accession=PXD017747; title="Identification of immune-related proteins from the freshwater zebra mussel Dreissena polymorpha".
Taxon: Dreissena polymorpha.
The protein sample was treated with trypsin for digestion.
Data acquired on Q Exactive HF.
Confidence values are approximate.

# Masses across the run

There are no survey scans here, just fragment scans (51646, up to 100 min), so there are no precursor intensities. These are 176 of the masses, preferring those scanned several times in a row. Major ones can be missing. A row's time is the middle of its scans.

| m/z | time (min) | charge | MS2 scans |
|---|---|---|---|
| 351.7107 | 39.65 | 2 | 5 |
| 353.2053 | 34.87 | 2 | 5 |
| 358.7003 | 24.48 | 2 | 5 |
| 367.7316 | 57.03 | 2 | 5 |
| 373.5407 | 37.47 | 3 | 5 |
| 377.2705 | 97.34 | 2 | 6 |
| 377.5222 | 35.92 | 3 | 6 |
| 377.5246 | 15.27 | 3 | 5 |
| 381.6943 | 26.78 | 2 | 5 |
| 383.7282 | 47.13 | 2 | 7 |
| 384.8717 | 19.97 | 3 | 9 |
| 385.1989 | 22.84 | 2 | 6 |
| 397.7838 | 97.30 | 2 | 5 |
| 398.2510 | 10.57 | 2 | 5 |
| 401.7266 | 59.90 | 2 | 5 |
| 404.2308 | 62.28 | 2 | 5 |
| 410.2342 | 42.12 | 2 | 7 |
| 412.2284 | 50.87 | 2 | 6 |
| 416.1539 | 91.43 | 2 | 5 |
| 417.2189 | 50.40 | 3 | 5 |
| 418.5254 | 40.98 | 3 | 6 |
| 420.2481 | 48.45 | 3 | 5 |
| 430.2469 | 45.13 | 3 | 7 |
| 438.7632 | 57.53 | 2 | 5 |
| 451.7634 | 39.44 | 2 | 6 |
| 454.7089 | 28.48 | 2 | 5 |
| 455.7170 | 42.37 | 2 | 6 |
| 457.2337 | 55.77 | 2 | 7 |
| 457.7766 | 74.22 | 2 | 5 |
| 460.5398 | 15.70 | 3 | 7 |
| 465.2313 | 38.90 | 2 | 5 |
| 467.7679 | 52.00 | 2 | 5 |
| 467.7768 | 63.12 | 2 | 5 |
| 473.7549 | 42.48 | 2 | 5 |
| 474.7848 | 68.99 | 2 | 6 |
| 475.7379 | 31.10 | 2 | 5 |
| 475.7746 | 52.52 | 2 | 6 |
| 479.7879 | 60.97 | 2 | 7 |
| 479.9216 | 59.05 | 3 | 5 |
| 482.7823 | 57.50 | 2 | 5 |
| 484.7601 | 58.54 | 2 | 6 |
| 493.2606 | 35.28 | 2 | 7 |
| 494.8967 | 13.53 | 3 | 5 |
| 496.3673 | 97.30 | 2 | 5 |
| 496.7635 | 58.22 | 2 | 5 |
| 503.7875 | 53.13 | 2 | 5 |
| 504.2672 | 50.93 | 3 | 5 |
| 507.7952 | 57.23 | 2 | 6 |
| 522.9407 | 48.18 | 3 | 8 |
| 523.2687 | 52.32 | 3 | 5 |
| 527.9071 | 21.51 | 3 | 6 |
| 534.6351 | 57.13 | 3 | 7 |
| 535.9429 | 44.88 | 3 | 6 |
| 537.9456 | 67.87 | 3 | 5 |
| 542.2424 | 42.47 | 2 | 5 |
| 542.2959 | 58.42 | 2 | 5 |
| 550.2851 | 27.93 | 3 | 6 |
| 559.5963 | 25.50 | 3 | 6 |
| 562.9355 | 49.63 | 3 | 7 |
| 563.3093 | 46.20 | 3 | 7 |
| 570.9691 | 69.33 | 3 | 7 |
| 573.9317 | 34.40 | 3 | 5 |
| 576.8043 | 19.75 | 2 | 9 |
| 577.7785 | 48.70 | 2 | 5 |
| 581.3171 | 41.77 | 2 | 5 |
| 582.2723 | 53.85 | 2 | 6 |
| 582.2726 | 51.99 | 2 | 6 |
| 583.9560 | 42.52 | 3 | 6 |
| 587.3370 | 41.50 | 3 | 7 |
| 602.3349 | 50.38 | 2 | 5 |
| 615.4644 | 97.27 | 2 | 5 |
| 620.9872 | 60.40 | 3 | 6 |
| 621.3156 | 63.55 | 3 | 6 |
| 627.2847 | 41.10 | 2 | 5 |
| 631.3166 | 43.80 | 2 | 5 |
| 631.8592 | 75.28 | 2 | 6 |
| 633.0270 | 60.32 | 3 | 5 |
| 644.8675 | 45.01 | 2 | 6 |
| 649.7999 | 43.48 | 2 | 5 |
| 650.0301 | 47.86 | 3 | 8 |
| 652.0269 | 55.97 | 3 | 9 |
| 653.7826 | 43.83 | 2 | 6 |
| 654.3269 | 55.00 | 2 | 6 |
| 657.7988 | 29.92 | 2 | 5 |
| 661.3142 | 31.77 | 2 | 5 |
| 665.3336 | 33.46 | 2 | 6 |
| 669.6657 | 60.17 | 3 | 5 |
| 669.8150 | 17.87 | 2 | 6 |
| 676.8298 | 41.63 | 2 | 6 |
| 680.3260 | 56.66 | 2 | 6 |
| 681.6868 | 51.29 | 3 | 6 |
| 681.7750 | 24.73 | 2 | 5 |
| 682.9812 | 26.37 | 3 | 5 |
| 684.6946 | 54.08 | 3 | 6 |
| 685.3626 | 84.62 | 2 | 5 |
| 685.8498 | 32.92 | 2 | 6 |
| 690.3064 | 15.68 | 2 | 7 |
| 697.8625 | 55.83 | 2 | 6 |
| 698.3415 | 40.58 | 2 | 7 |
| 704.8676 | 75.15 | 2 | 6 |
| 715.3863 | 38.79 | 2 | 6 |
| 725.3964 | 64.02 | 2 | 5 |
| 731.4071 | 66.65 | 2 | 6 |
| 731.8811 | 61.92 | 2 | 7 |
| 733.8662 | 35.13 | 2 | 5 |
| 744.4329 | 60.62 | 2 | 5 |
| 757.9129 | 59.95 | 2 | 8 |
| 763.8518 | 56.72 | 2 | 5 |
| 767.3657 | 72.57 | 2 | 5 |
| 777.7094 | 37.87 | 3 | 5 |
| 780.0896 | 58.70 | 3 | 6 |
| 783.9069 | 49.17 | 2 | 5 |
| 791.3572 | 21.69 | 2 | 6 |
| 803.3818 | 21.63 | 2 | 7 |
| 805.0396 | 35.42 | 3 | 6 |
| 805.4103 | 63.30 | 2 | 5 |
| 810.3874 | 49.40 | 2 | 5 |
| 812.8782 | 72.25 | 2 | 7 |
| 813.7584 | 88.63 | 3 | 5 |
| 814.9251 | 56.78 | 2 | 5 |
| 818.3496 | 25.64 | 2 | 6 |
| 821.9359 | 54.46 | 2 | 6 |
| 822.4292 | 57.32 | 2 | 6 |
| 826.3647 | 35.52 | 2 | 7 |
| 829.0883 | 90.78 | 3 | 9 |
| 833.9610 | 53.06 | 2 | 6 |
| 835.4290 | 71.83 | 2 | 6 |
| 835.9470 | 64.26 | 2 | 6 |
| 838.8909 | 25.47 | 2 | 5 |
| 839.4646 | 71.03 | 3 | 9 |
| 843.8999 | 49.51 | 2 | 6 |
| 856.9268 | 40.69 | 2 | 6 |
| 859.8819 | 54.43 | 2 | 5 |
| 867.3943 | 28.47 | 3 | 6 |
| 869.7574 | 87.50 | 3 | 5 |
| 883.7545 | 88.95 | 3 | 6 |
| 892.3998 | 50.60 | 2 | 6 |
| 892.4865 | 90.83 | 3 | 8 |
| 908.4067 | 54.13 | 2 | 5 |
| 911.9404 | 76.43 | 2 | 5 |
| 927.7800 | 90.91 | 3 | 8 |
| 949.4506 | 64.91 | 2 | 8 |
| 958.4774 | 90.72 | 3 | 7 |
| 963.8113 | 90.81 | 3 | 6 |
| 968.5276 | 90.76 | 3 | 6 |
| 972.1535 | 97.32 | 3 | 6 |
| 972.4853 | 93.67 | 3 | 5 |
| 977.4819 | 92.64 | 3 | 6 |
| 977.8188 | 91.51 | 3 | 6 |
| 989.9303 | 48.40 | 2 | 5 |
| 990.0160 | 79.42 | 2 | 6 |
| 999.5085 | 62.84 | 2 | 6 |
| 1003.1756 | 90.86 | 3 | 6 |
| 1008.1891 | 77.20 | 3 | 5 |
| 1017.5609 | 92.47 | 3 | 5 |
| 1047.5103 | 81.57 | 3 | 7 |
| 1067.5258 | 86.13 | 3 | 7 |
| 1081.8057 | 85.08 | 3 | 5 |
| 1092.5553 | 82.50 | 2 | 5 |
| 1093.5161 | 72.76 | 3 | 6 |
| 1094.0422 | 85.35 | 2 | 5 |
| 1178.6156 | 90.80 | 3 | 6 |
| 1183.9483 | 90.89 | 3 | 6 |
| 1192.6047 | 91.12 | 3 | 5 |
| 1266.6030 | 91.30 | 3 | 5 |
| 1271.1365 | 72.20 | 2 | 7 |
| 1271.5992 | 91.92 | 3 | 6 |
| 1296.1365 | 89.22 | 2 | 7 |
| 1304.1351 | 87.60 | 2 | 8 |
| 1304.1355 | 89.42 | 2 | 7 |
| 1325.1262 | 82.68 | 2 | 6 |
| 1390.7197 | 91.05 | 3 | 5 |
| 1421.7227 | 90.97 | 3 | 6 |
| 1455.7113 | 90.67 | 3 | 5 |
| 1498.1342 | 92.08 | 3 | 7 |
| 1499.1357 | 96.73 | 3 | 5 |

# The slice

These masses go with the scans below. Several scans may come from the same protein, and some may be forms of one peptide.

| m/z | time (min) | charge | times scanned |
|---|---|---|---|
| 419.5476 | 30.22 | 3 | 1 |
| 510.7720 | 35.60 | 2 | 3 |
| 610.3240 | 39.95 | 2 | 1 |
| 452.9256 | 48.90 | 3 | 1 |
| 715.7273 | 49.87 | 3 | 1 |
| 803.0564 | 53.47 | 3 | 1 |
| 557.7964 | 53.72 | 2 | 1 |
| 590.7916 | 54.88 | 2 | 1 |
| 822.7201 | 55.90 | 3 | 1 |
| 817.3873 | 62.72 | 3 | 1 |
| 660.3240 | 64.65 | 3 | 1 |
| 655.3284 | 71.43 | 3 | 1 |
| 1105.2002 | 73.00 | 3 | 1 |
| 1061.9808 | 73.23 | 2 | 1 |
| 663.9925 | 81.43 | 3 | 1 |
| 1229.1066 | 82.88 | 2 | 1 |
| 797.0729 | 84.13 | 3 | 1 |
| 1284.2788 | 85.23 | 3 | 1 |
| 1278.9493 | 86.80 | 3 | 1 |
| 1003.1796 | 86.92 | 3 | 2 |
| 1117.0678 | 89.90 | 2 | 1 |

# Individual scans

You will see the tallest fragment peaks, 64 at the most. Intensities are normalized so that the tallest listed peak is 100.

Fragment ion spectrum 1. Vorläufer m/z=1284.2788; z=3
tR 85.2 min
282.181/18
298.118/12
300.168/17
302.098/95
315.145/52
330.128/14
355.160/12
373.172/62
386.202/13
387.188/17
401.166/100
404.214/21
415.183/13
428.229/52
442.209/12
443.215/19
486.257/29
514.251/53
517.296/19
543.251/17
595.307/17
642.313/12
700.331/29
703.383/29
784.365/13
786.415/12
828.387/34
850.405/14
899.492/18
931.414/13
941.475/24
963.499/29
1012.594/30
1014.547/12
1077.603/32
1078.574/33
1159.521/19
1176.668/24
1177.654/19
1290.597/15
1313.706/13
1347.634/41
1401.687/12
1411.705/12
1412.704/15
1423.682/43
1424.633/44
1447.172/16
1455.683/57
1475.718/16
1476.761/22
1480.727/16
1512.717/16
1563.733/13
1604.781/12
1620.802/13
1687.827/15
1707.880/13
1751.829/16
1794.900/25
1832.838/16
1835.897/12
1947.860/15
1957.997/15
Ion assignments: y3 +QEK (404.214), y4 +L (517.296), y5 +W (703.383), y6 +M[Oxidation] (850.405), y7 +I (963.499), y10 +PDD (1290.597), y11 +G (1347.634), y12 +K (1475.718), y13 +E (1604.781), y14 +F (1751.829), y25^2+ (1455.683), b3 +ADD (302.098), b4 +V (401.166), b5 +I (514.251), b6 +W (700.331), b7 +Q (828.387), b8 +I (941.475), y3-H2O (386.202), y3-NH3 (387.188), y6-CH4SO (786.415), y7-CH4SO (899.492), y14-CH4SO (1687.827), y25-CH4SO^2+ (1423.682), y25-NH3^2+ (1447.172), a4 (373.172), a5 (486.257), PIA internal (282.181), IW internal (300.168), WQ internal (315.145), DDV internal (330.128), IWQ internal (428.229), PIAC[Carbamidomethyl] internal (442.209), DDVI internal (443.215)
Proposed sequence: ADDVIWQIPIAC[Carbamidomethyl]TSATELDFEKGPDDIM[Oxidation]WLQEK, very strong
Protein: Aminopeptidase (DPMN_193970, A0A9D3Y1E4)

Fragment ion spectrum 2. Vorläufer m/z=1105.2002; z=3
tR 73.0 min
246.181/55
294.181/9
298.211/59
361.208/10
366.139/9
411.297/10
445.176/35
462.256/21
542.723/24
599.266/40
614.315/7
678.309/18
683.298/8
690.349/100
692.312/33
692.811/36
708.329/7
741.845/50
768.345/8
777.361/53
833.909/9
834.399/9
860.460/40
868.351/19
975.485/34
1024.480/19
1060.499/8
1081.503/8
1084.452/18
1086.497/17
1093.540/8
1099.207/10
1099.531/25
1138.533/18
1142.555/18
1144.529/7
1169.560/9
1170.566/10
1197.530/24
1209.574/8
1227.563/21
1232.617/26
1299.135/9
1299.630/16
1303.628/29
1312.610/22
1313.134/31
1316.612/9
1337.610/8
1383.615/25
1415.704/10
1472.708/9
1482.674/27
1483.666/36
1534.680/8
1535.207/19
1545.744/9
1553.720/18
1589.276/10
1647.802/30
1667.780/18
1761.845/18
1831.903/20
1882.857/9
Ion assignments: y2 +VK (246.181), y3 +D (361.208), y4 +T (462.256), y6 +PM (690.349), y8 +GL (860.460), y9 +D (975.485), y11 +KE (1232.617), y15 (1647.802), y17 +AL (1831.903), b10 (1084.452), b10^2+ (542.723), b11 +L (1197.530), b11^2+ (599.266), b12 +W (1383.615), b12^2+ (692.312), b13 +V (1482.674), b13^2+ (741.845), b14 +A (1553.720), b14^2+ (777.361), b15^2+ +L (833.909), b17 +SE (1882.857), b22^2+ (1227.563), b24^2+ +GL (1312.610), b28^2+ (1534.680), y10-H2O (1086.497), b12-H2O^2+ (683.298), b14-H2O^2+ (768.345), b24-H2O^2+ (1303.628), precursor-H2O^3+ (1099.207), precursor-NH3^3+ (1099.531), PMTD internal (445.176), b12^2+ 13C (692.811), b13 13C (1483.666)
Proposed sequence: HSFSTASHNDLWVALSEQAKEDGLPMTDVK, strong
Protein: Aminopeptidase (DPMN_193970, A0A9D3Y1E4)

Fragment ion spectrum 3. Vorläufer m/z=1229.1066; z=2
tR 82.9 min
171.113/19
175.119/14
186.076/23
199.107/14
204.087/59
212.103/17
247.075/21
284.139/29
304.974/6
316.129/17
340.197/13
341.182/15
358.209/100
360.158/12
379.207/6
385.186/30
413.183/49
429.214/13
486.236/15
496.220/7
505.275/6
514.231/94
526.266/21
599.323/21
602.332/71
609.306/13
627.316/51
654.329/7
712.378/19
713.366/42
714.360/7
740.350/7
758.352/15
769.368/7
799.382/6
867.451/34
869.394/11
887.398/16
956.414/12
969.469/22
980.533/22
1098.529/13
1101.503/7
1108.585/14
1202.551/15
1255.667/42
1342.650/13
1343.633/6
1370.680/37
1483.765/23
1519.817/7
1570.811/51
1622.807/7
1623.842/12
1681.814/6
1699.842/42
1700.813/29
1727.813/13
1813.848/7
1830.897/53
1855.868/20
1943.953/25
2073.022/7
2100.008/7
Ion assignments: y3 +PNK (358.209), y4 +F (505.275), y5 +P (602.332), y7 +HQ (867.451), y8 +L (980.533), y9 +Q (1108.585), y10 +F (1255.667), y11 +D (1370.680), y12 +L (1483.765), y13 +S (1570.811), y14 +E (1699.842), y15 +M (1830.897), y16 +I (1943.953), y17 +E (2073.022), b2 +TP (199.107), b3 +W (385.186), b4 +E (514.231), b5 +I (627.316), b6 +M (758.352), b7 +E (887.398), b10 +SLD (1202.551), b14 (1727.813), b15 +Q (1855.868), b17 +PF (2100.008), y3-H2O (340.197), y3-NH3 (341.182), y6-NH3 (713.366), y14-H2O (1681.814), y15-NH3 (1813.848), b4-H2O (496.220), b5-H2O (609.306), b6-H2O (740.350), b7-H2O (869.394), b8-H2O (956.414), a2 (171.113), a4 (486.236), a5 (599.323), PN internal (212.103), PW internal (284.139), WE internal (316.129), QLH internal (379.207), PWE internal (413.183), WEI internal (429.214), PWEI internal (526.266)
Proposed sequence: TPWEIMESLDFQLHQPFPNK, strong
Protein: Aminopeptidase (DPMN_193970, A0A9D3Y1E4)

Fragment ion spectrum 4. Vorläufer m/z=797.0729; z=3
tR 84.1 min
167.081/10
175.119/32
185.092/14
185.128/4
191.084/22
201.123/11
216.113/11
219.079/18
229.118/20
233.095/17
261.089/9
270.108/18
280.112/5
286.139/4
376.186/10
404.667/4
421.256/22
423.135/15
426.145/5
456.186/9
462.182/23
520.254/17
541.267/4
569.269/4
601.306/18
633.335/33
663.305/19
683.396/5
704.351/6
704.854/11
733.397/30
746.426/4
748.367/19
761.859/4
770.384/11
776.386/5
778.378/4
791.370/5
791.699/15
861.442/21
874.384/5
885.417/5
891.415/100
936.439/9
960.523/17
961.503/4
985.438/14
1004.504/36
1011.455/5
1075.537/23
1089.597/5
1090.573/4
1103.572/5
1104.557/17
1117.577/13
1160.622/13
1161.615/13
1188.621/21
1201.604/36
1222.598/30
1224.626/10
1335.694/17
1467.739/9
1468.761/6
Ion assignments: y4 (520.254), y5 +L (633.335), y6 +L (746.426), y9 +GDW (1104.557), y10 +P (1201.604), y10^2+ (601.306), b5 (663.305), b6 +I (776.386), b7 +D (891.415), b8 +I (1004.504), b9 +L (1117.577), b10 +A (1188.621), b7-NH3 (874.384), a10 (1160.622), PGD internal (270.108), PGDW internal (456.186), PGDWL internal (569.269)
Proposed sequence: RQC[Carbamidomethyl]FAIDILAPGDWLLC[Carbamidomethyl]NVK, strong
Protein: Aminopeptidase (DPMN_193970, A0A9D3Y1E4)

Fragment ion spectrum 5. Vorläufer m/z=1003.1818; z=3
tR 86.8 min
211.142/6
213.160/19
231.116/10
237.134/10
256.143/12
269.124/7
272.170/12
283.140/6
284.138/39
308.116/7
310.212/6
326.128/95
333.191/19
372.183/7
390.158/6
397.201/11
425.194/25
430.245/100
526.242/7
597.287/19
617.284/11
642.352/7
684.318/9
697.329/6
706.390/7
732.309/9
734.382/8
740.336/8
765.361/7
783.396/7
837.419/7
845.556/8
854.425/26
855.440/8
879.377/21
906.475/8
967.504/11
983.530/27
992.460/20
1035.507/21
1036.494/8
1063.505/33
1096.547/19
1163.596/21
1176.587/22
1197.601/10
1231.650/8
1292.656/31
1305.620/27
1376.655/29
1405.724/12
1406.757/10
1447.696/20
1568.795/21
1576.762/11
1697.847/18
Ion assignments: y2 +WK (333.191), y3 +P (430.245), y4^2+ +L (272.170), y5 +Y (706.390), y7 +AE (906.475), y8 +E (1035.507), y9 +K (1163.596), y10 +E (1292.656), y11 +L (1405.724), y12 +Y (1568.795), y13 +E (1697.847), b3 +MGH (326.128), b4 +V (425.194), b5 +T (526.242), b6 +A (597.287), b7 +S (684.318), b8 +V (783.396), b9 +A (854.425), b10 +L (967.504), b11 +E (1096.547), b12 +T (1197.601), b3-H2O (308.116), b8-H2O (765.361), a4 (397.201), LP internal (211.142), HV internal (237.134), PW-CO internal (256.143), PW internal (284.138)
Proposed sequence: MGHVTASVALETLEYLEKEAEYLPWK, strong
Protein: Aminopeptidase (DPMN_193970, A0A9D3Y1E4)

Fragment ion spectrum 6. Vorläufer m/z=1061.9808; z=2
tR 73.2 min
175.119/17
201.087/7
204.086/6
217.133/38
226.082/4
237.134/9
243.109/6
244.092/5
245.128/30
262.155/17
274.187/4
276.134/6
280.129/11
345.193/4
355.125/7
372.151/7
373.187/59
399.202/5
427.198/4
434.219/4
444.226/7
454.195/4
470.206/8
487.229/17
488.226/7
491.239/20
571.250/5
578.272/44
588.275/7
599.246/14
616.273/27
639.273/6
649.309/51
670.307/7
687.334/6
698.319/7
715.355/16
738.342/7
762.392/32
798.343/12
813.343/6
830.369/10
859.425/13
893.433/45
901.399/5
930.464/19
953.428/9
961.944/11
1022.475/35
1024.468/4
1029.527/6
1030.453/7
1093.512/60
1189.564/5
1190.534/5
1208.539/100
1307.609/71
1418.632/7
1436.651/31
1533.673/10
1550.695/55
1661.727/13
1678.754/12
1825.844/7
Ion assignments: y1 +R (175.119), y2 +V (274.187), y3 +C[Carbamidomethyl] (434.219), y4 +G (491.239), y5 +S (578.272), y6 +A (649.309), y7 +L (762.392), y8 +M (893.433), y9 +E (1022.475), y10 +A (1093.512), y11 +D (1208.539), y12 +V (1307.609), y13 +E (1436.651), y14 +N (1550.695), y15 +Q (1678.754), y17^2+ +PF (961.944), b2 +EA (201.087), b9 (1030.453), y11-H2O (1190.534), y13-H2O (1418.632), y14-NH3 (1533.673), y15-NH3 (1661.727), y17-NH3^2+ (953.428), b3-H2O (280.129), b4-H2O (427.198), b7-H2O (798.343), PF-CO internal (217.133), NE-H2O internal (226.082), QN internal (243.109), NE internal (244.092), PF internal (245.128), FQ internal (276.134), QNE internal (372.151), PFQ internal (373.187), APFQ internal (444.226), PFQN internal (487.229), PFQNE internal (616.273)
Proposed sequence: EAPFQNEVDAEMLASGC[Carbamidomethyl]VR, very strong
Protein: Aminopeptidase (DPMN_193970, A0A9D3Y1E4)

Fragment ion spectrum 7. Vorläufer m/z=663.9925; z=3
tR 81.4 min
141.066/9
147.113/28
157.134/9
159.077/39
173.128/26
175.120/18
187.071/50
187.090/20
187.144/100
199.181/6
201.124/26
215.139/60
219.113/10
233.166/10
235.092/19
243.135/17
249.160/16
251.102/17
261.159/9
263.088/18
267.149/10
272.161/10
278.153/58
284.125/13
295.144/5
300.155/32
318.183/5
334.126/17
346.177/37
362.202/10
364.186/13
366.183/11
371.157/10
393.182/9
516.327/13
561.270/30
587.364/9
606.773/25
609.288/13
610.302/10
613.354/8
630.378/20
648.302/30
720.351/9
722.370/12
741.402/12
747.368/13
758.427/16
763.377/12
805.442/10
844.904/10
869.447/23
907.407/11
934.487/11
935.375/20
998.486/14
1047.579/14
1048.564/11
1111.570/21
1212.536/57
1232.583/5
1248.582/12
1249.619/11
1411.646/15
Ion assignments: y1 +R (175.120), y4 +GLK[Carbamyl] (516.327), y5 +N (630.378), y6 +Q (758.427), y11 (1249.619), b2 +MM (263.088), b3 +A (334.126), y6-NH3 (741.402), a2 (235.092)
Proposed sequence: MMAFFLGEGTFQNGLK[Carbamyl]R, weak
Protein: Aminopeptidase (DPMN_193970, A0A9D3Y1E4), if the peptide is right

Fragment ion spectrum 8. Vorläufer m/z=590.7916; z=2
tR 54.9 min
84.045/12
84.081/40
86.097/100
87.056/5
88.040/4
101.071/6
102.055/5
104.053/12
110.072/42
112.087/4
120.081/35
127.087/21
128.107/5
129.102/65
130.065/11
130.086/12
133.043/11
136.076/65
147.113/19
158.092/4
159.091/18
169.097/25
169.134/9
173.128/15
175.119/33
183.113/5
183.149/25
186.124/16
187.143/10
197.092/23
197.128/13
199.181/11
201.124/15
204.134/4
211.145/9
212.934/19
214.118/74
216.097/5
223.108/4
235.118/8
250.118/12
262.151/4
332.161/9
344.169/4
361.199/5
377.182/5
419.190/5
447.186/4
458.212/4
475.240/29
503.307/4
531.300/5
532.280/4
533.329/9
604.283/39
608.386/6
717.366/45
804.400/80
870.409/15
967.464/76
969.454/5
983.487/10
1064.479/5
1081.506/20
Ion assignments: y1 +R (175.119), y2 +W (361.199), y3 +N (475.240), y4 +E (604.283), y5 +L (717.366), y6 +S (804.400), y7 +Y (967.464), y8 +N (1081.506), b2 +VN (214.118), b3 +Y (377.182), y1-NH3 (158.092), y2-NH3 (344.169), y3-NH3 (458.212), y8-NH3 (1064.479), b2-NH3 (197.092), b4-NH3 (447.186), a2 (186.124), SL-CO internal (173.128), SL-H2O internal (183.113), SL internal (201.124), imm. E-H2O (84.045), imm. L/I (86.097), imm. N (87.056), imm. E (102.055), imm. R-NH3 (112.087), imm. Y (136.076), imm. W (159.091)
Proposed sequence: VNYSLENWR, very strong
Protein: Aminopeptidase (DPMN_193970, A0A9D3Y1E4)

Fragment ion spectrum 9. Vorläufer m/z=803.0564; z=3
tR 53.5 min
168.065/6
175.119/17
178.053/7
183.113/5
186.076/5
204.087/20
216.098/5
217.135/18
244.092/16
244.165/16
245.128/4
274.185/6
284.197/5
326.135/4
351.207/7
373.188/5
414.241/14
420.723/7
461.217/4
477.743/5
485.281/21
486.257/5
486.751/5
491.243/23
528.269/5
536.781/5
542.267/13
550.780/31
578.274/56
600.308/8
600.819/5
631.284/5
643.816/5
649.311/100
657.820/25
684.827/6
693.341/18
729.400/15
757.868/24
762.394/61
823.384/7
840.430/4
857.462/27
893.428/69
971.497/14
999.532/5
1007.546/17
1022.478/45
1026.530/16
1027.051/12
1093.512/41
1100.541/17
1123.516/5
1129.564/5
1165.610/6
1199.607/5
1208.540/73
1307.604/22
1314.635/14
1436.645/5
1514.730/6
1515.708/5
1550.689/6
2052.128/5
Compared with scan 6, this peptide measures about 284.20 Da heavier. Recurring here: scan 6's y7, y8, y9, y10, y11, y12, y13 and y14. Moved by the same mass: that scan's b2 to 485.281 (b4 here), b9 to 1314.635 (b11 here).
Ion assignments: y1 +R (175.119), y2 +V (274.185), y4 +GC[Carbamidomethyl] (491.243), y5 +S (578.274), y6 +A (649.311), y7 +L (762.394), y8 +M (893.428), y9 +E (1022.478), y10 +A (1093.512), y11 +D (1208.540), y12 +V (1307.604), y13 +E (1436.645), y14 +N (1550.689), b3 +RKE (414.241), b4 +A (485.281), b6 +PF (729.400), b7 +Q (857.462), b8 +N (971.497), b8^2+ (486.257), b9 +E (1100.541), b9^2+ (550.780), b10 +V (1199.607), b10^2+ (600.308), b11 +D (1314.635), b11^2+ (657.820), b12^2+ +A (693.341), b13 +E (1514.730), b13^2+ (757.868), b14^2+ +M (823.384), y7-NH3^2+ (373.188), b7-NH3 (840.430), b7-NH3^2+ (420.723), b8-NH3^2+ (477.743), b9-NH3^2+ (542.267), b12-NH3^2+ (684.827), ASG internal (216.098), NE internal (244.092), PF internal (245.128)
Proposed sequence: RKEAPFQNEVDAEMLASGC[Carbamidomethyl]VR, very strong
Protein: Aminopeptidase (DPMN_193970, A0A9D3Y1E4)

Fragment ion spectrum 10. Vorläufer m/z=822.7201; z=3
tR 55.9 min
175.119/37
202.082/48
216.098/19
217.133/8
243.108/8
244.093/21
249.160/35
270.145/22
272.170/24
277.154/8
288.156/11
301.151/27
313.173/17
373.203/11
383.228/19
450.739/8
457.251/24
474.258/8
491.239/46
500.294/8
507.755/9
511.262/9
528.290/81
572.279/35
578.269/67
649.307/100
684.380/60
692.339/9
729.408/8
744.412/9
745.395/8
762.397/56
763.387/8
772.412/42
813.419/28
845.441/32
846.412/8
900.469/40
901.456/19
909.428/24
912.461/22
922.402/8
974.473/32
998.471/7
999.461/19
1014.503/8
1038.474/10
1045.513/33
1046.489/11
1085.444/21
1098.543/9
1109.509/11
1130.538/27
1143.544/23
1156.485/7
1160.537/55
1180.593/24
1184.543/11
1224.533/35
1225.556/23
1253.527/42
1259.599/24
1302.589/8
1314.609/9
Against scan 9, this peptide measures about 58.99 Da heavier. Recurring here: that scan's y1, y4, y5, y6 and y7.
Ion assignments: y1 +R (175.119), y4 +GC[Carbamidomethyl]V (491.239), y5 +S (578.269), y6 +A (649.307), y7 +L (762.397), y8 +M[Oxidation] (909.428), y9 +E (1038.474), y10 +A (1109.509), y11 +D (1224.533), b3 +RK[Carbamyl]E (457.251), b4 +A (528.290), b5^2+ +P (313.173), b6 +F (772.412), b7 +Q (900.469), b7^2+ (450.739), b8 +N (1014.503), b8^2+ (507.755), b9 +E (1143.544), b9^2+ (572.279), y9-CH4SO (974.473), y10-CH4SO (1045.513), y11-CH4SO (1160.537), y12-CH4SO (1259.599), b4-NH3 (511.262), a4 (500.294), a6 (744.412), ASG internal (216.098), QN internal (243.108), NE internal (244.093), K[Carbamyl]E internal (301.151)
Proposed sequence: RK[Carbamyl]EAPFQNEVDAEM[Oxidation]LASGC[Carbamidomethyl]VR, moderate; else [Carbamyl]-RKEAPFQNEVDAEM[Oxidation]LASGC[Carbamidomethyl]VR, very weak
The peaks do not settle the modification site.
Protein: Aminopeptidase (DPMN_193970, A0A9D3Y1E4)

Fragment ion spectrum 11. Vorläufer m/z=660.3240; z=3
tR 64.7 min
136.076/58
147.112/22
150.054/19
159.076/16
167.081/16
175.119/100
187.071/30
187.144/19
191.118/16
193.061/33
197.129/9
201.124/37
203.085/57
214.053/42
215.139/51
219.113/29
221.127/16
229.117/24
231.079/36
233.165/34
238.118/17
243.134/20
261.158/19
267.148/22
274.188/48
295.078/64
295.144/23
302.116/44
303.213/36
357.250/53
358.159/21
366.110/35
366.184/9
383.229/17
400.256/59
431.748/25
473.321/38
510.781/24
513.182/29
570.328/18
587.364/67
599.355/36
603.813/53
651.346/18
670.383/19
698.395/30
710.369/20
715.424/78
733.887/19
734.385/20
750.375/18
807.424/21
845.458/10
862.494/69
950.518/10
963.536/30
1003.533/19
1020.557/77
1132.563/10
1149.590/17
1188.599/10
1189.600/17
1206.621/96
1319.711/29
Ion assignments: y1 +R (175.119), y2 +K (303.213), y4 +GL (473.321), y5 +N (587.364), y6 +Q (715.424), y7 +F (862.494), y7^2+ (431.748), y8 +T (963.536), y9 +G (1020.557), y9^2+ (510.781), y10 +E (1149.590), y11 +G (1206.621), y11^2+ (603.813), y12 +L (1319.711), y13^2+ +F (733.887), y14^2+ +F (807.424), b2 +M[Oxidation]M[Oxidation] (295.078), b3 +A (366.110), b4 +F (513.182), y5-NH3 (570.328), y6-NH3 (698.395), y7-NH3 (845.458), y9-NH3 (1003.533), y10-NH3 (1132.563), y11-H2O (1188.599), y11-NH3 (1189.600), y12-H2O^2+ (651.346), b2-CH4SO (231.079), b3-CH4SO (302.116), GT internal (159.076), GE internal (187.071), AF-CO internal (191.118), AF internal (219.113), FL-CO internal (233.165), FL internal (261.158), FF-CO internal (267.148), FF internal (295.144), AFF internal (366.184), y13^2+ 13C (734.385)
Proposed sequence: M[Oxidation]M[Oxidation]AFFLGEGTFQNGLKR, very strong
Protein: Aminopeptidase (DPMN_193970, A0A9D3Y1E4)

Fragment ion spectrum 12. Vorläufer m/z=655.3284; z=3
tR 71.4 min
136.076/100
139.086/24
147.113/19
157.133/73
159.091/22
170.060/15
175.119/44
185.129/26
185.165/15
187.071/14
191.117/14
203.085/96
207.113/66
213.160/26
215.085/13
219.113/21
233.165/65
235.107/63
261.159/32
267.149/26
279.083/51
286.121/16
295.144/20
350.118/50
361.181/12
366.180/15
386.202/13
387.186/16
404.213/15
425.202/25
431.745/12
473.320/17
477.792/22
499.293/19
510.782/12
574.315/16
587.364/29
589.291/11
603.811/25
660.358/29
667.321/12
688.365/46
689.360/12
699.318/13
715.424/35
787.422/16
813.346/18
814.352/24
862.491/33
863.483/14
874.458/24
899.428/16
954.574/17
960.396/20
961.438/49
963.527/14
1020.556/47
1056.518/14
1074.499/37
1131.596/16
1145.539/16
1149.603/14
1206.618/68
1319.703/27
Ion assignments: y1 +R (175.119), y4 +GLK (473.320), y5 +N (587.364), y6 +Q (715.424), y7 +F (862.491), y7^2+ (431.745), y8 +T (963.527), y9 +G (1020.556), y9^2+ (510.782), y10 +E (1149.603), y11 +G (1206.618), y11^2+ (603.811), y12 +L (1319.703), y12^2+ (660.358), b2 +M[Oxidation]M (279.083), b3 +A (350.118), b7 (814.352), y10-H2O (1131.596), b2-CH4SO (215.085), b3-CH4SO (286.121), AFF internal (366.180)
Proposed sequence: M[Oxidation]MAFFLGEGTFQNGLKR as its M+1 isotope, weak; else MM[Oxidation]AFFLGEGTFQNGLKR as its M+1 isotope, weak
The peaks do not settle the modification site.
Protein: Aminopeptidase (DPMN_193970, A0A9D3Y1E4)

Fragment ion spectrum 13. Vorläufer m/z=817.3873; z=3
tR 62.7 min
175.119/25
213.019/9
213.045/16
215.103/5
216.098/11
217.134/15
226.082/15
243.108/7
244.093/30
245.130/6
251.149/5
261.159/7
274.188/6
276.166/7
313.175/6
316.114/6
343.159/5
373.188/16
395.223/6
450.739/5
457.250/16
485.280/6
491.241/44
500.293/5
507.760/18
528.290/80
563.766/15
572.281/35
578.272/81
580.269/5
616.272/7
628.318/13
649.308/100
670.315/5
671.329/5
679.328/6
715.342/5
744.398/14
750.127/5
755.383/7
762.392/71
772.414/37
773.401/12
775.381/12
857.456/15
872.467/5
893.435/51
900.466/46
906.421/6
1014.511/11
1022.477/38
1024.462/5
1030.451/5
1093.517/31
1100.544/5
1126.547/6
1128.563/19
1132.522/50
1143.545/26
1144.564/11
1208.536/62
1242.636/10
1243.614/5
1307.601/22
Against scan 9, the neutral mass is about 42.99 Da heavier. Recurring here: that scan's y5, y6, y7, y8, y9, y10, y11 and y12. Moved by the same mass, divided by the ion's charge: that scan's b7 to 900.466, b8 to 1014.511, b8^2+ to 507.760, b9 to 1143.545, b9^2+ to 572.281.
Ion assignments: y1 +R (175.119), y2 +V (274.188), y4 +GC[Carbamidomethyl] (491.241), y5 +S (578.272), y6 +A (649.308), y7 +L (762.392), y8 +M (893.435), y9 +E (1022.477), y10 +A (1093.517), y11 +D (1208.536), y12 +V (1307.601), b3 +RK[Carbamyl]E (457.250), b4 +A (528.290), b5^2+ +P (313.175), b6 +F (772.414), b7 +Q (900.466), b7^2+ (450.739), b8 +N (1014.511), b8^2+ (507.760), b9 +E (1143.545), b9^2+ (572.281), b10 +V (1242.636), b11^2+ +D (679.328), y7-NH3^2+ (373.188), b6-NH3 (755.383), b9-NH3^2+ (563.766), a4 (500.293), VD internal (215.103), ASG internal (216.098), PF-CO internal (217.134), NE-H2O internal (226.082), QN internal (243.108), NE internal (244.093), PF internal (245.130), DAE internal (316.114), NEV internal (343.159), PFQNE internal (616.272), PFQNEV internal (715.342)
Proposed sequence: RK[Carbamyl]EAPFQNEVDAEMLASGC[Carbamidomethyl]VR, strong
Protein: Aminopeptidase (DPMN_193970, A0A9D3Y1E4)

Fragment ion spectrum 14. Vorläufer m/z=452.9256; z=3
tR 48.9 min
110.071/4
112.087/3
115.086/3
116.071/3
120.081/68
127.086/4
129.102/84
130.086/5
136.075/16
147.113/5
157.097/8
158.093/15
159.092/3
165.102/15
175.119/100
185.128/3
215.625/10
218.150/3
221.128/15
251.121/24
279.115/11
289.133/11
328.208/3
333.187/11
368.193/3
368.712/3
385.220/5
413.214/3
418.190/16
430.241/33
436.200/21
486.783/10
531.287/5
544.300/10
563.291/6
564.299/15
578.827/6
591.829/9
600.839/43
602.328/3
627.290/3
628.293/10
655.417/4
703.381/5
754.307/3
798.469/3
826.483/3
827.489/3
Ion assignments: y1 +R (175.119), y3 +TG (333.187), y4 +P (430.241), y4^2+ (215.625), y5 +T (531.287), y6 +A (602.328), y9^2+ +RLT (486.783), y10^2+ +D (544.300), y11^2+ +L (600.839), b2 +GV (157.097), b8 (826.483), b12^2+ (591.829), y1-NH3 (158.093), y4-NH3 (413.214), a2 (129.102), LDR internal (385.220), imm. R-NH3 (112.087), b8 13C (827.489)
Proposed sequence: GVLDRLTATPTGR, very strong
Protein: Aminopeptidase (DPMN_193970, A0A9D3Y1E4)

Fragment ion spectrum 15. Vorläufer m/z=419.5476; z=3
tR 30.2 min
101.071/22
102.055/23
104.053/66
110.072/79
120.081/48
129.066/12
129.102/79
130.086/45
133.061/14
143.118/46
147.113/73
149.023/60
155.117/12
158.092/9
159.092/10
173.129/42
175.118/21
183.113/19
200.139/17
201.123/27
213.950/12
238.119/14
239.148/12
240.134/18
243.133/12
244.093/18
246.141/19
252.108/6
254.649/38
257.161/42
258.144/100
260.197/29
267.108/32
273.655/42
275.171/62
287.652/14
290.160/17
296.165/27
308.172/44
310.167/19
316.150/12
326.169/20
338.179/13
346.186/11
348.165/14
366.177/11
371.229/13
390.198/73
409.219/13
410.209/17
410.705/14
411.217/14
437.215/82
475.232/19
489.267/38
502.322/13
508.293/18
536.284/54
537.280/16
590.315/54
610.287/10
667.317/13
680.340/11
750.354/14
Ion assignments: y1 +K (147.113), y2 +Q (275.171), y3 +D (390.198), y4 +V (489.267), y5 +T (590.315), y8^2+ +EVM (475.232), b3 +GIH (308.172), b4 +E (437.215), b5 +V (536.284), b6 +M (667.317), y1-H2O (129.102), y1-NH3 (130.086), y2-H2O (257.161), y2-NH3 (258.144), b3-H2O (290.160), b7-H2O (750.354), a2 (143.118), a4 (409.219), TV-CO internal (173.129), TV-H2O internal (183.113), TV internal (201.123), DQ internal (244.093), HE internal (267.108), TVD internal (316.150), HEV-H2O internal (348.165), HEV internal (366.177), imm. Q (101.071), imm. E (102.055), imm. M (104.053), imm. H (110.072)
Proposed sequence: GIHEVMTVDQK, very strong
Protein: Aminopeptidase (DPMN_193970, A0A9D3Y1E4)

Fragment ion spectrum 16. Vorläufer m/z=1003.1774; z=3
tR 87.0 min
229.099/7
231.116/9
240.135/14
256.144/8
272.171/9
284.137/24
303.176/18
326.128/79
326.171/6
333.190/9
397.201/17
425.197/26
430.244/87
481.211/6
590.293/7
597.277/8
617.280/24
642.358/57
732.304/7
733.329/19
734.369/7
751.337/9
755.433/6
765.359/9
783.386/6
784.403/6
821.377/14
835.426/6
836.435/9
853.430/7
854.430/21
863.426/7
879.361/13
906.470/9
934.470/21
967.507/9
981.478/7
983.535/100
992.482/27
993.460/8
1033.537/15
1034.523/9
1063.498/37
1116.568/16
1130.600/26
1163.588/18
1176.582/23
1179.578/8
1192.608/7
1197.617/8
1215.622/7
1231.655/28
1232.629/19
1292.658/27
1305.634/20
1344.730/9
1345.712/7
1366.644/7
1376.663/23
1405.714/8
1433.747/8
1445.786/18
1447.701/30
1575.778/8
The same precursor as scan 5 and at about the same time. Recurring here: that scan's b12, y2, y3, y4^2+, y7, y9, y10 and y11.
Ion assignments: y2 +WK (333.190), y3 +P (430.244), y4^2+ +L (272.171), y6 +EY (835.426), y7 +A (906.470), y9 +KE (1163.588), y10 +E (1292.658), y11 +L (1405.714), b3 +MGH (326.128), b4 +V (425.197), b6 +TA (597.277), b8 +SV (783.386), b9 +A (854.430), b10 +L (967.507), b12 +ET (1197.617), y21-H2O^2+ (1232.629), b8-H2O (765.359), b12-H2O (1179.578), b12-H2O^2+ (590.293), a4 (397.201)
Proposed sequence: MGHVTASVALETLEYLEKEAEYLPWK, very strong
Protein: Aminopeptidase (DPMN_193970, A0A9D3Y1E4)

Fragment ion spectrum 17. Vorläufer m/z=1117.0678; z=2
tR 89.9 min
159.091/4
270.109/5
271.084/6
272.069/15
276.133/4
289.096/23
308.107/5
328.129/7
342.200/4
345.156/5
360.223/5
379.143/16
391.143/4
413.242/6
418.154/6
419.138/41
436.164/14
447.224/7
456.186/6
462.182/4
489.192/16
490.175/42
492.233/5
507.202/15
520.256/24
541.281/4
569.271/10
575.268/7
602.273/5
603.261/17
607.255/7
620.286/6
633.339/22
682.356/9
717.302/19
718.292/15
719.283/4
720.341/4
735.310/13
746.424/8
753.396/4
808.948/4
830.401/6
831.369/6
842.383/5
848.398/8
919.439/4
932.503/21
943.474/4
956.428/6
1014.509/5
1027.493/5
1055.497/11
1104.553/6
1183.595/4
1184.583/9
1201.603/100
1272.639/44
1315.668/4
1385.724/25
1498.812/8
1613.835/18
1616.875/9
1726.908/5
Compared with scan 4, the neutral mass is about 156.08 Da lighter. Shared peaks include scan 4's y4, y5, y6, y9 and y10.
Ion assignments: y3 +NVK (360.223), y4 +C[Carbamidomethyl] (520.256), y5 +L (633.339), y6 +L (746.424), y7 +W (932.503), y9 +GD (1104.553), y10 +P (1201.603), y11 +A (1272.639), y12 +L (1385.724), y13 +I (1498.812), y14 +D (1613.835), y15 +I (1726.908), b2 +QC[Carbamidomethyl] (289.096), b3 +F (436.164), b4 +A (507.202), b5 +I (620.286), b6 +D (735.310), b7 +I (848.398), y10-H2O (1183.595), y10-NH3 (1184.583), b2-H2O (271.084), b2-NH3 (272.069), b3-H2O (418.154), b3-NH3 (419.138), b4-H2O (489.192), b4-NH3 (490.175), b5-H2O (602.273), b5-NH3 (603.261), b6-H2O (717.302), b6-NH3 (718.292), b7-NH3 (831.369), b8-H2O (943.474), b9-H2O (1014.509), PGD internal (270.109), C[Carbamidomethyl]F internal (308.107), IDI internal (342.200), C[Carbamidomethyl]FA internal (379.143), AIDI internal (413.242), FAID internal (447.224), PGDW internal (456.186), PGDWL internal (569.271), PGDWLL internal (682.356), imm. W (159.091)
Proposed sequence: QC[Carbamidomethyl]FAIDILAPGDWLLC[Carbamidomethyl]NVK, strong
Protein: Aminopeptidase (DPMN_193970, A0A9D3Y1E4)

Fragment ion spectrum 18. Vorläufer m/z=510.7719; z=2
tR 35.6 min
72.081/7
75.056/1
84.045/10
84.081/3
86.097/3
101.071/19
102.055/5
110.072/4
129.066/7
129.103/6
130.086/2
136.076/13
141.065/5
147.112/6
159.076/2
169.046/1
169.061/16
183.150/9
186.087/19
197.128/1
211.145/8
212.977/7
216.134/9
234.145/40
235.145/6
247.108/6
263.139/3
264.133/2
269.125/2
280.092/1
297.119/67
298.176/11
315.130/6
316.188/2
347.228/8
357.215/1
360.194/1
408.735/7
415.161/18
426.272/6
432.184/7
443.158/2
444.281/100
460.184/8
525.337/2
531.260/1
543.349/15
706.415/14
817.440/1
Ion assignments: y1 +K (147.112), y2 +S (234.145), y3 +L (347.228), y4 +P (444.281), y5 +V (543.349), y6 +Y (706.415), b3 +EGQ (315.130), y1-H2O (129.103), y1-NH3 (130.086), y2-H2O (216.134), y4-H2O (426.272), y5-H2O (525.337), y7-NH3 (817.440), y7-H2O^2+ (408.735), b2-H2O (169.061), b3-H2O (297.119), b4-H2O (460.184), a1 (102.055), a2 (159.076), PL-CO internal (183.150), GQ internal (186.087), VP internal (197.128), PL internal (211.145), YV-CO internal (235.145), YV internal (263.139), PLS internal (298.176), YVP internal (360.194), imm. V (72.081), imm. E-H2O (84.045), imm. K-NH3 (84.081), imm. L/I (86.097), imm. Q (101.071), imm. Y (136.076)
Proposed sequence: EGQYVPLSK, very strong
Protein: Aminopeptidase (DPMN_193970, A0A9D3Y1E4)

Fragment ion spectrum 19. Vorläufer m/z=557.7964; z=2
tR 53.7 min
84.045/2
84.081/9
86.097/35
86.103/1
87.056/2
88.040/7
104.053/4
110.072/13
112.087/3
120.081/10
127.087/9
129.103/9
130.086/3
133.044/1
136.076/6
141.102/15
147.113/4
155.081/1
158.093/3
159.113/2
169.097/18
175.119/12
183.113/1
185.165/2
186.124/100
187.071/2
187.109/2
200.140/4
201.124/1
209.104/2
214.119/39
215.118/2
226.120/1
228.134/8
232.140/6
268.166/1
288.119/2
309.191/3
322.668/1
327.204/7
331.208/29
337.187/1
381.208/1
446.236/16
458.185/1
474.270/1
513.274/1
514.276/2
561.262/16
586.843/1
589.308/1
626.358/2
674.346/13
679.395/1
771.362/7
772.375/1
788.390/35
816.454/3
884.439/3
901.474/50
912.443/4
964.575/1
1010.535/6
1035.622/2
Ion assignments: y1 +R (175.119), y2 +G (232.140), y3 +V (331.208), y4 +D (446.236), y5 +D (561.262), y6 +I (674.346), y7 +N (788.390), y8 +L (901.474), b2 +NV (214.119), b3 +L (327.204), y1-NH3 (158.093), y7-NH3 (771.362), y8-NH3 (884.439), b3-H2O (309.191), a1 (87.056), a2 (186.124), LN-CO internal (200.140), LN internal (228.134), NIDD internal (458.185), imm. L/I (86.097), imm. D (88.040), imm. R-NH3 (112.087)
Proposed sequence: NVLNIDDVGR, very strong
Protein: Aminopeptidase (DPMN_193970, A0A9D3Y1E4)

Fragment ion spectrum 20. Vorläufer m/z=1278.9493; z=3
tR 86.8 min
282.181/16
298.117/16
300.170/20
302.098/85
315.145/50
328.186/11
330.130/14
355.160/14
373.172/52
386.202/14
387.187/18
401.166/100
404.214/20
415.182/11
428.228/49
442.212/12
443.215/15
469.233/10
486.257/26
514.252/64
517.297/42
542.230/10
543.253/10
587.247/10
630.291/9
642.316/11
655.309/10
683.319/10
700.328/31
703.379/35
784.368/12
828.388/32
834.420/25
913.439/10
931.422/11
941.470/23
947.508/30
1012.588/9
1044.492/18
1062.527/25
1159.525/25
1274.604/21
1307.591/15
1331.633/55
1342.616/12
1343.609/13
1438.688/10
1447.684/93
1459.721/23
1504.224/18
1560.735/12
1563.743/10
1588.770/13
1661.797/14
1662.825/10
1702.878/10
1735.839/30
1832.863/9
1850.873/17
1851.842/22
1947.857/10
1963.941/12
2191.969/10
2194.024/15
Compared with scan 1, the neutral mass is about 15.99 Da lighter. Recurring here: that scan's b4, b5, b6, b7, b8, y3, y4 and y5. Moved by the same mass: that scan's y6 to 834.420, y7 to 947.508, y10 to 1274.604, y11 to 1331.633, y12 to 1459.721.
Ion assignments: y3 +QEK (404.214), y4 +L (517.297), y5 +W (703.379), y6 +M (834.420), y7 +I (947.508), y8 +D (1062.527), y10 +PD (1274.604), y11 +G (1331.633), y12 +K (1459.721), y13 +E (1588.770), y14 +F (1735.839), y15 +D (1850.873), y16 +L (1963.941), y18 +TE (2194.024), y23^2+ (1342.616), y25^2+ +PI (1447.684), y26^2+ +I (1504.224), b3 +ADD (302.098), b4 +V (401.166), b5 +I (514.252), b6 +W (700.328), b7 +Q (828.388), b8 +I (941.470), y3-H2O (386.202), y3-NH3 (387.187), y15-H2O (1832.863), y25-H2O^2+ (1438.688), a4 (373.172), a5 (486.257), PIA internal (282.181), IW internal (300.170), WQ internal (315.145), DVI internal (328.186), DDV internal (330.130), IWQ internal (428.228), PIAC[Carbamidomethyl] internal (442.212), DDVI internal (443.215), PIAC[Carbamidomethyl]TS internal (630.291)
Proposed sequence: ADDVIWQIPIAC[Carbamidomethyl]TSATELDFEKGPDDIMWLQEK, very strong
Protein: Aminopeptidase (DPMN_193970, A0A9D3Y1E4)

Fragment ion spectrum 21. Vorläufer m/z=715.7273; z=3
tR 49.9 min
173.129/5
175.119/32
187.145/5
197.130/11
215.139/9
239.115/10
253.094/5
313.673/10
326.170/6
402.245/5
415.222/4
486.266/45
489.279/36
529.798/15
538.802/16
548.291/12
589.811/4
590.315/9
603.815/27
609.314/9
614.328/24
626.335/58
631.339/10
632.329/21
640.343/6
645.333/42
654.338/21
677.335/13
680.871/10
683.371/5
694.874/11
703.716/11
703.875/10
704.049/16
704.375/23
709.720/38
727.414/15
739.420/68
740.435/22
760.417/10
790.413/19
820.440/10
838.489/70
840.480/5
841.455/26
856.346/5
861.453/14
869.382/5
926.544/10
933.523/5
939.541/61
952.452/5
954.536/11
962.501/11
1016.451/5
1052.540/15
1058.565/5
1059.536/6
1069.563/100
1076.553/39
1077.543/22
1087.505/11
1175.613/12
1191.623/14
Ion assignments: y1 +R (175.119), y3 +IN (402.245), y4 +S (489.279), y5 +H (626.335), y5^2+ (313.673), y6 +I (739.420), y7 +V (838.489), y8 +T (939.541), y9^2+ +H (538.802), y10 +D (1191.623), b4 (486.266), b5 +Q (614.328), b6 +L (727.414), b7 +N (841.455), b8 +L (954.536), b9 +D (1069.563), b10^2+ +H (603.815), b11^2+ +T (654.338), b12^2+ +V (703.875), b13^2+ +I (760.417), y5-NH3 (609.314), y9-H2O^2+ (529.798), b9-NH3 (1052.540), b11-H2O^2+ (645.333), b12-H2O^2+ (694.874), b14-NH3^2+ (820.440), a8 (926.544), precursor-H2O^3+ (709.720), LT-CO internal (187.145), LT-H2O internal (197.130), LT internal (215.139), HT internal (239.115), DH internal (253.094)
Proposed sequence: RLTDQLNLDHTVIHSINR, strong
Protein: Aminopeptidase (DPMN_193970, A0A9D3Y1E4)

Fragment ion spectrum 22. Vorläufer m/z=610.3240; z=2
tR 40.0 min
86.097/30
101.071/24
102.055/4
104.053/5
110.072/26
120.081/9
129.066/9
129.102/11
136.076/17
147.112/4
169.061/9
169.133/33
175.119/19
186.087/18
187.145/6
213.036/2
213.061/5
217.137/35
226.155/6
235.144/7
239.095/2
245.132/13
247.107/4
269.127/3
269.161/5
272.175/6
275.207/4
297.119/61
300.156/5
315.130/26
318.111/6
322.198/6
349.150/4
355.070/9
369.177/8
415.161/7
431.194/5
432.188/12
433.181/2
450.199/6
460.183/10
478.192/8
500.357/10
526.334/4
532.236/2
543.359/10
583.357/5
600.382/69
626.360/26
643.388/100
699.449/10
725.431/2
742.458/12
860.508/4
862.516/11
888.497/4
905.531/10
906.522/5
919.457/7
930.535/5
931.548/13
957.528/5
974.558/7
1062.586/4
Ion assignments: y1 +R (175.119), y5 (643.388), y5^2+ (322.198), y6 +V (742.458), b3 +EGQ (315.130), b4 +Y (478.192), y5-NH3 (626.360), y6-NH3 (725.431), y7-NH3 (888.497), b2-H2O (169.061), b3-H2O (297.119), b4-H2O (460.183), a1 (102.055), a4 (450.199), GQ internal (186.087), GQY internal (349.150), imm. L/I (86.097), imm. Q (101.071), imm. Y (136.076)
Proposed sequence: EGQYVPLSK[Carbamyl]R, weak
Protein: Aminopeptidase (DPMN_193970, A0A9D3Y1E4), if the peptide is right

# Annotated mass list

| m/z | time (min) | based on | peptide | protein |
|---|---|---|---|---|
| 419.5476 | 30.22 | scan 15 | GIHEVMTVDQK | Aminopeptidase (A0A9D3Y1E4) |
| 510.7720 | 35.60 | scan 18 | EGQYVPLSK | Aminopeptidase (A0A9D3Y1E4) |
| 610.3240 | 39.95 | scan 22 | EGQYVPLSK[Carbamyl]R (only a guess) | Aminopeptidase (A0A9D3Y1E4), if the peptide is right |
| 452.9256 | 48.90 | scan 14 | GVLDRLTATPTGR | Aminopeptidase (A0A9D3Y1E4) |
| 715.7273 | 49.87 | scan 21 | RLTDQLNLDHTVIHSINR | Aminopeptidase (A0A9D3Y1E4) |
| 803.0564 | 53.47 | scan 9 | RKEAPFQNEVDAEMLASGC[Carbamidomethyl]VR | Aminopeptidase (A0A9D3Y1E4) |
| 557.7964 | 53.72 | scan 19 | NVLNIDDVGR | Aminopeptidase (A0A9D3Y1E4) |
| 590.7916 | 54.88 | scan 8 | VNYSLENWR | Aminopeptidase (A0A9D3Y1E4) |
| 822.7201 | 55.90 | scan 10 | RK[Carbamyl]EAPFQNEVDAEM[Oxidation]LASGC[Carbamidomethyl]VR (site uncertain) | Aminopeptidase (A0A9D3Y1E4) |
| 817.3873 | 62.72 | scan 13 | RK[Carbamyl]EAPFQNEVDAEMLASGC[Carbamidomethyl]VR | Aminopeptidase (A0A9D3Y1E4) |
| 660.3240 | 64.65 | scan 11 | M[Oxidation]M[Oxidation]AFFLGEGTFQNGLKR | Aminopeptidase (A0A9D3Y1E4) |
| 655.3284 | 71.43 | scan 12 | M[Oxidation]MAFFLGEGTFQNGLKR as its M+1 isotope (site uncertain) | Aminopeptidase (A0A9D3Y1E4) |
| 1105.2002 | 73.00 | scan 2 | HSFSTASHNDLWVALSEQAKEDGLPMTDVK | Aminopeptidase (A0A9D3Y1E4) |
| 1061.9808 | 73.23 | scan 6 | EAPFQNEVDAEMLASGC[Carbamidomethyl]VR | Aminopeptidase (A0A9D3Y1E4) |
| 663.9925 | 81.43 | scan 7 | MMAFFLGEGTFQNGLK[Carbamyl]R (only a guess) | Aminopeptidase (A0A9D3Y1E4), if the peptide is right |
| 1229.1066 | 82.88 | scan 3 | TPWEIMESLDFQLHQPFPNK | Aminopeptidase (A0A9D3Y1E4) |
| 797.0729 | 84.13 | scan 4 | RQC[Carbamidomethyl]FAIDILAPGDWLLC[Carbamidomethyl]NVK | Aminopeptidase (A0A9D3Y1E4) |
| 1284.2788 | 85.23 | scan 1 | ADDVIWQIPIAC[Carbamidomethyl]TSATELDFEKGPDDIM[Oxidation]WLQEK | Aminopeptidase (A0A9D3Y1E4) |
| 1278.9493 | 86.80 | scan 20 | ADDVIWQIPIAC[Carbamidomethyl]TSATELDFEKGPDDIMWLQEK | Aminopeptidase (A0A9D3Y1E4) |
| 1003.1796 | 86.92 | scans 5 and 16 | MGHVTASVALETLEYLEKEAEYLPWK | Aminopeptidase (A0A9D3Y1E4) |
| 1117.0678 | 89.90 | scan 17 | QC[Carbamidomethyl]FAIDILAPGDWLLC[Carbamidomethyl]NVK | Aminopeptidase (A0A9D3Y1E4) |

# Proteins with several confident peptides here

- Scans 1, 2, 3, 4, 5, 6, 8, 9, 10, 11, 12, 13, 14, 15, 16, 17, 18, 19, 20 and 21: 15 peptides of Aminopeptidase (DPMN_193970, A0A9D3Y1E4). These scans cover residues 478-488, 522-538, 543-572, 615-667, 674-700, 713-738, 836-898 and 945-954 of its 987 residues. Scans 7 and 22 may belong here too.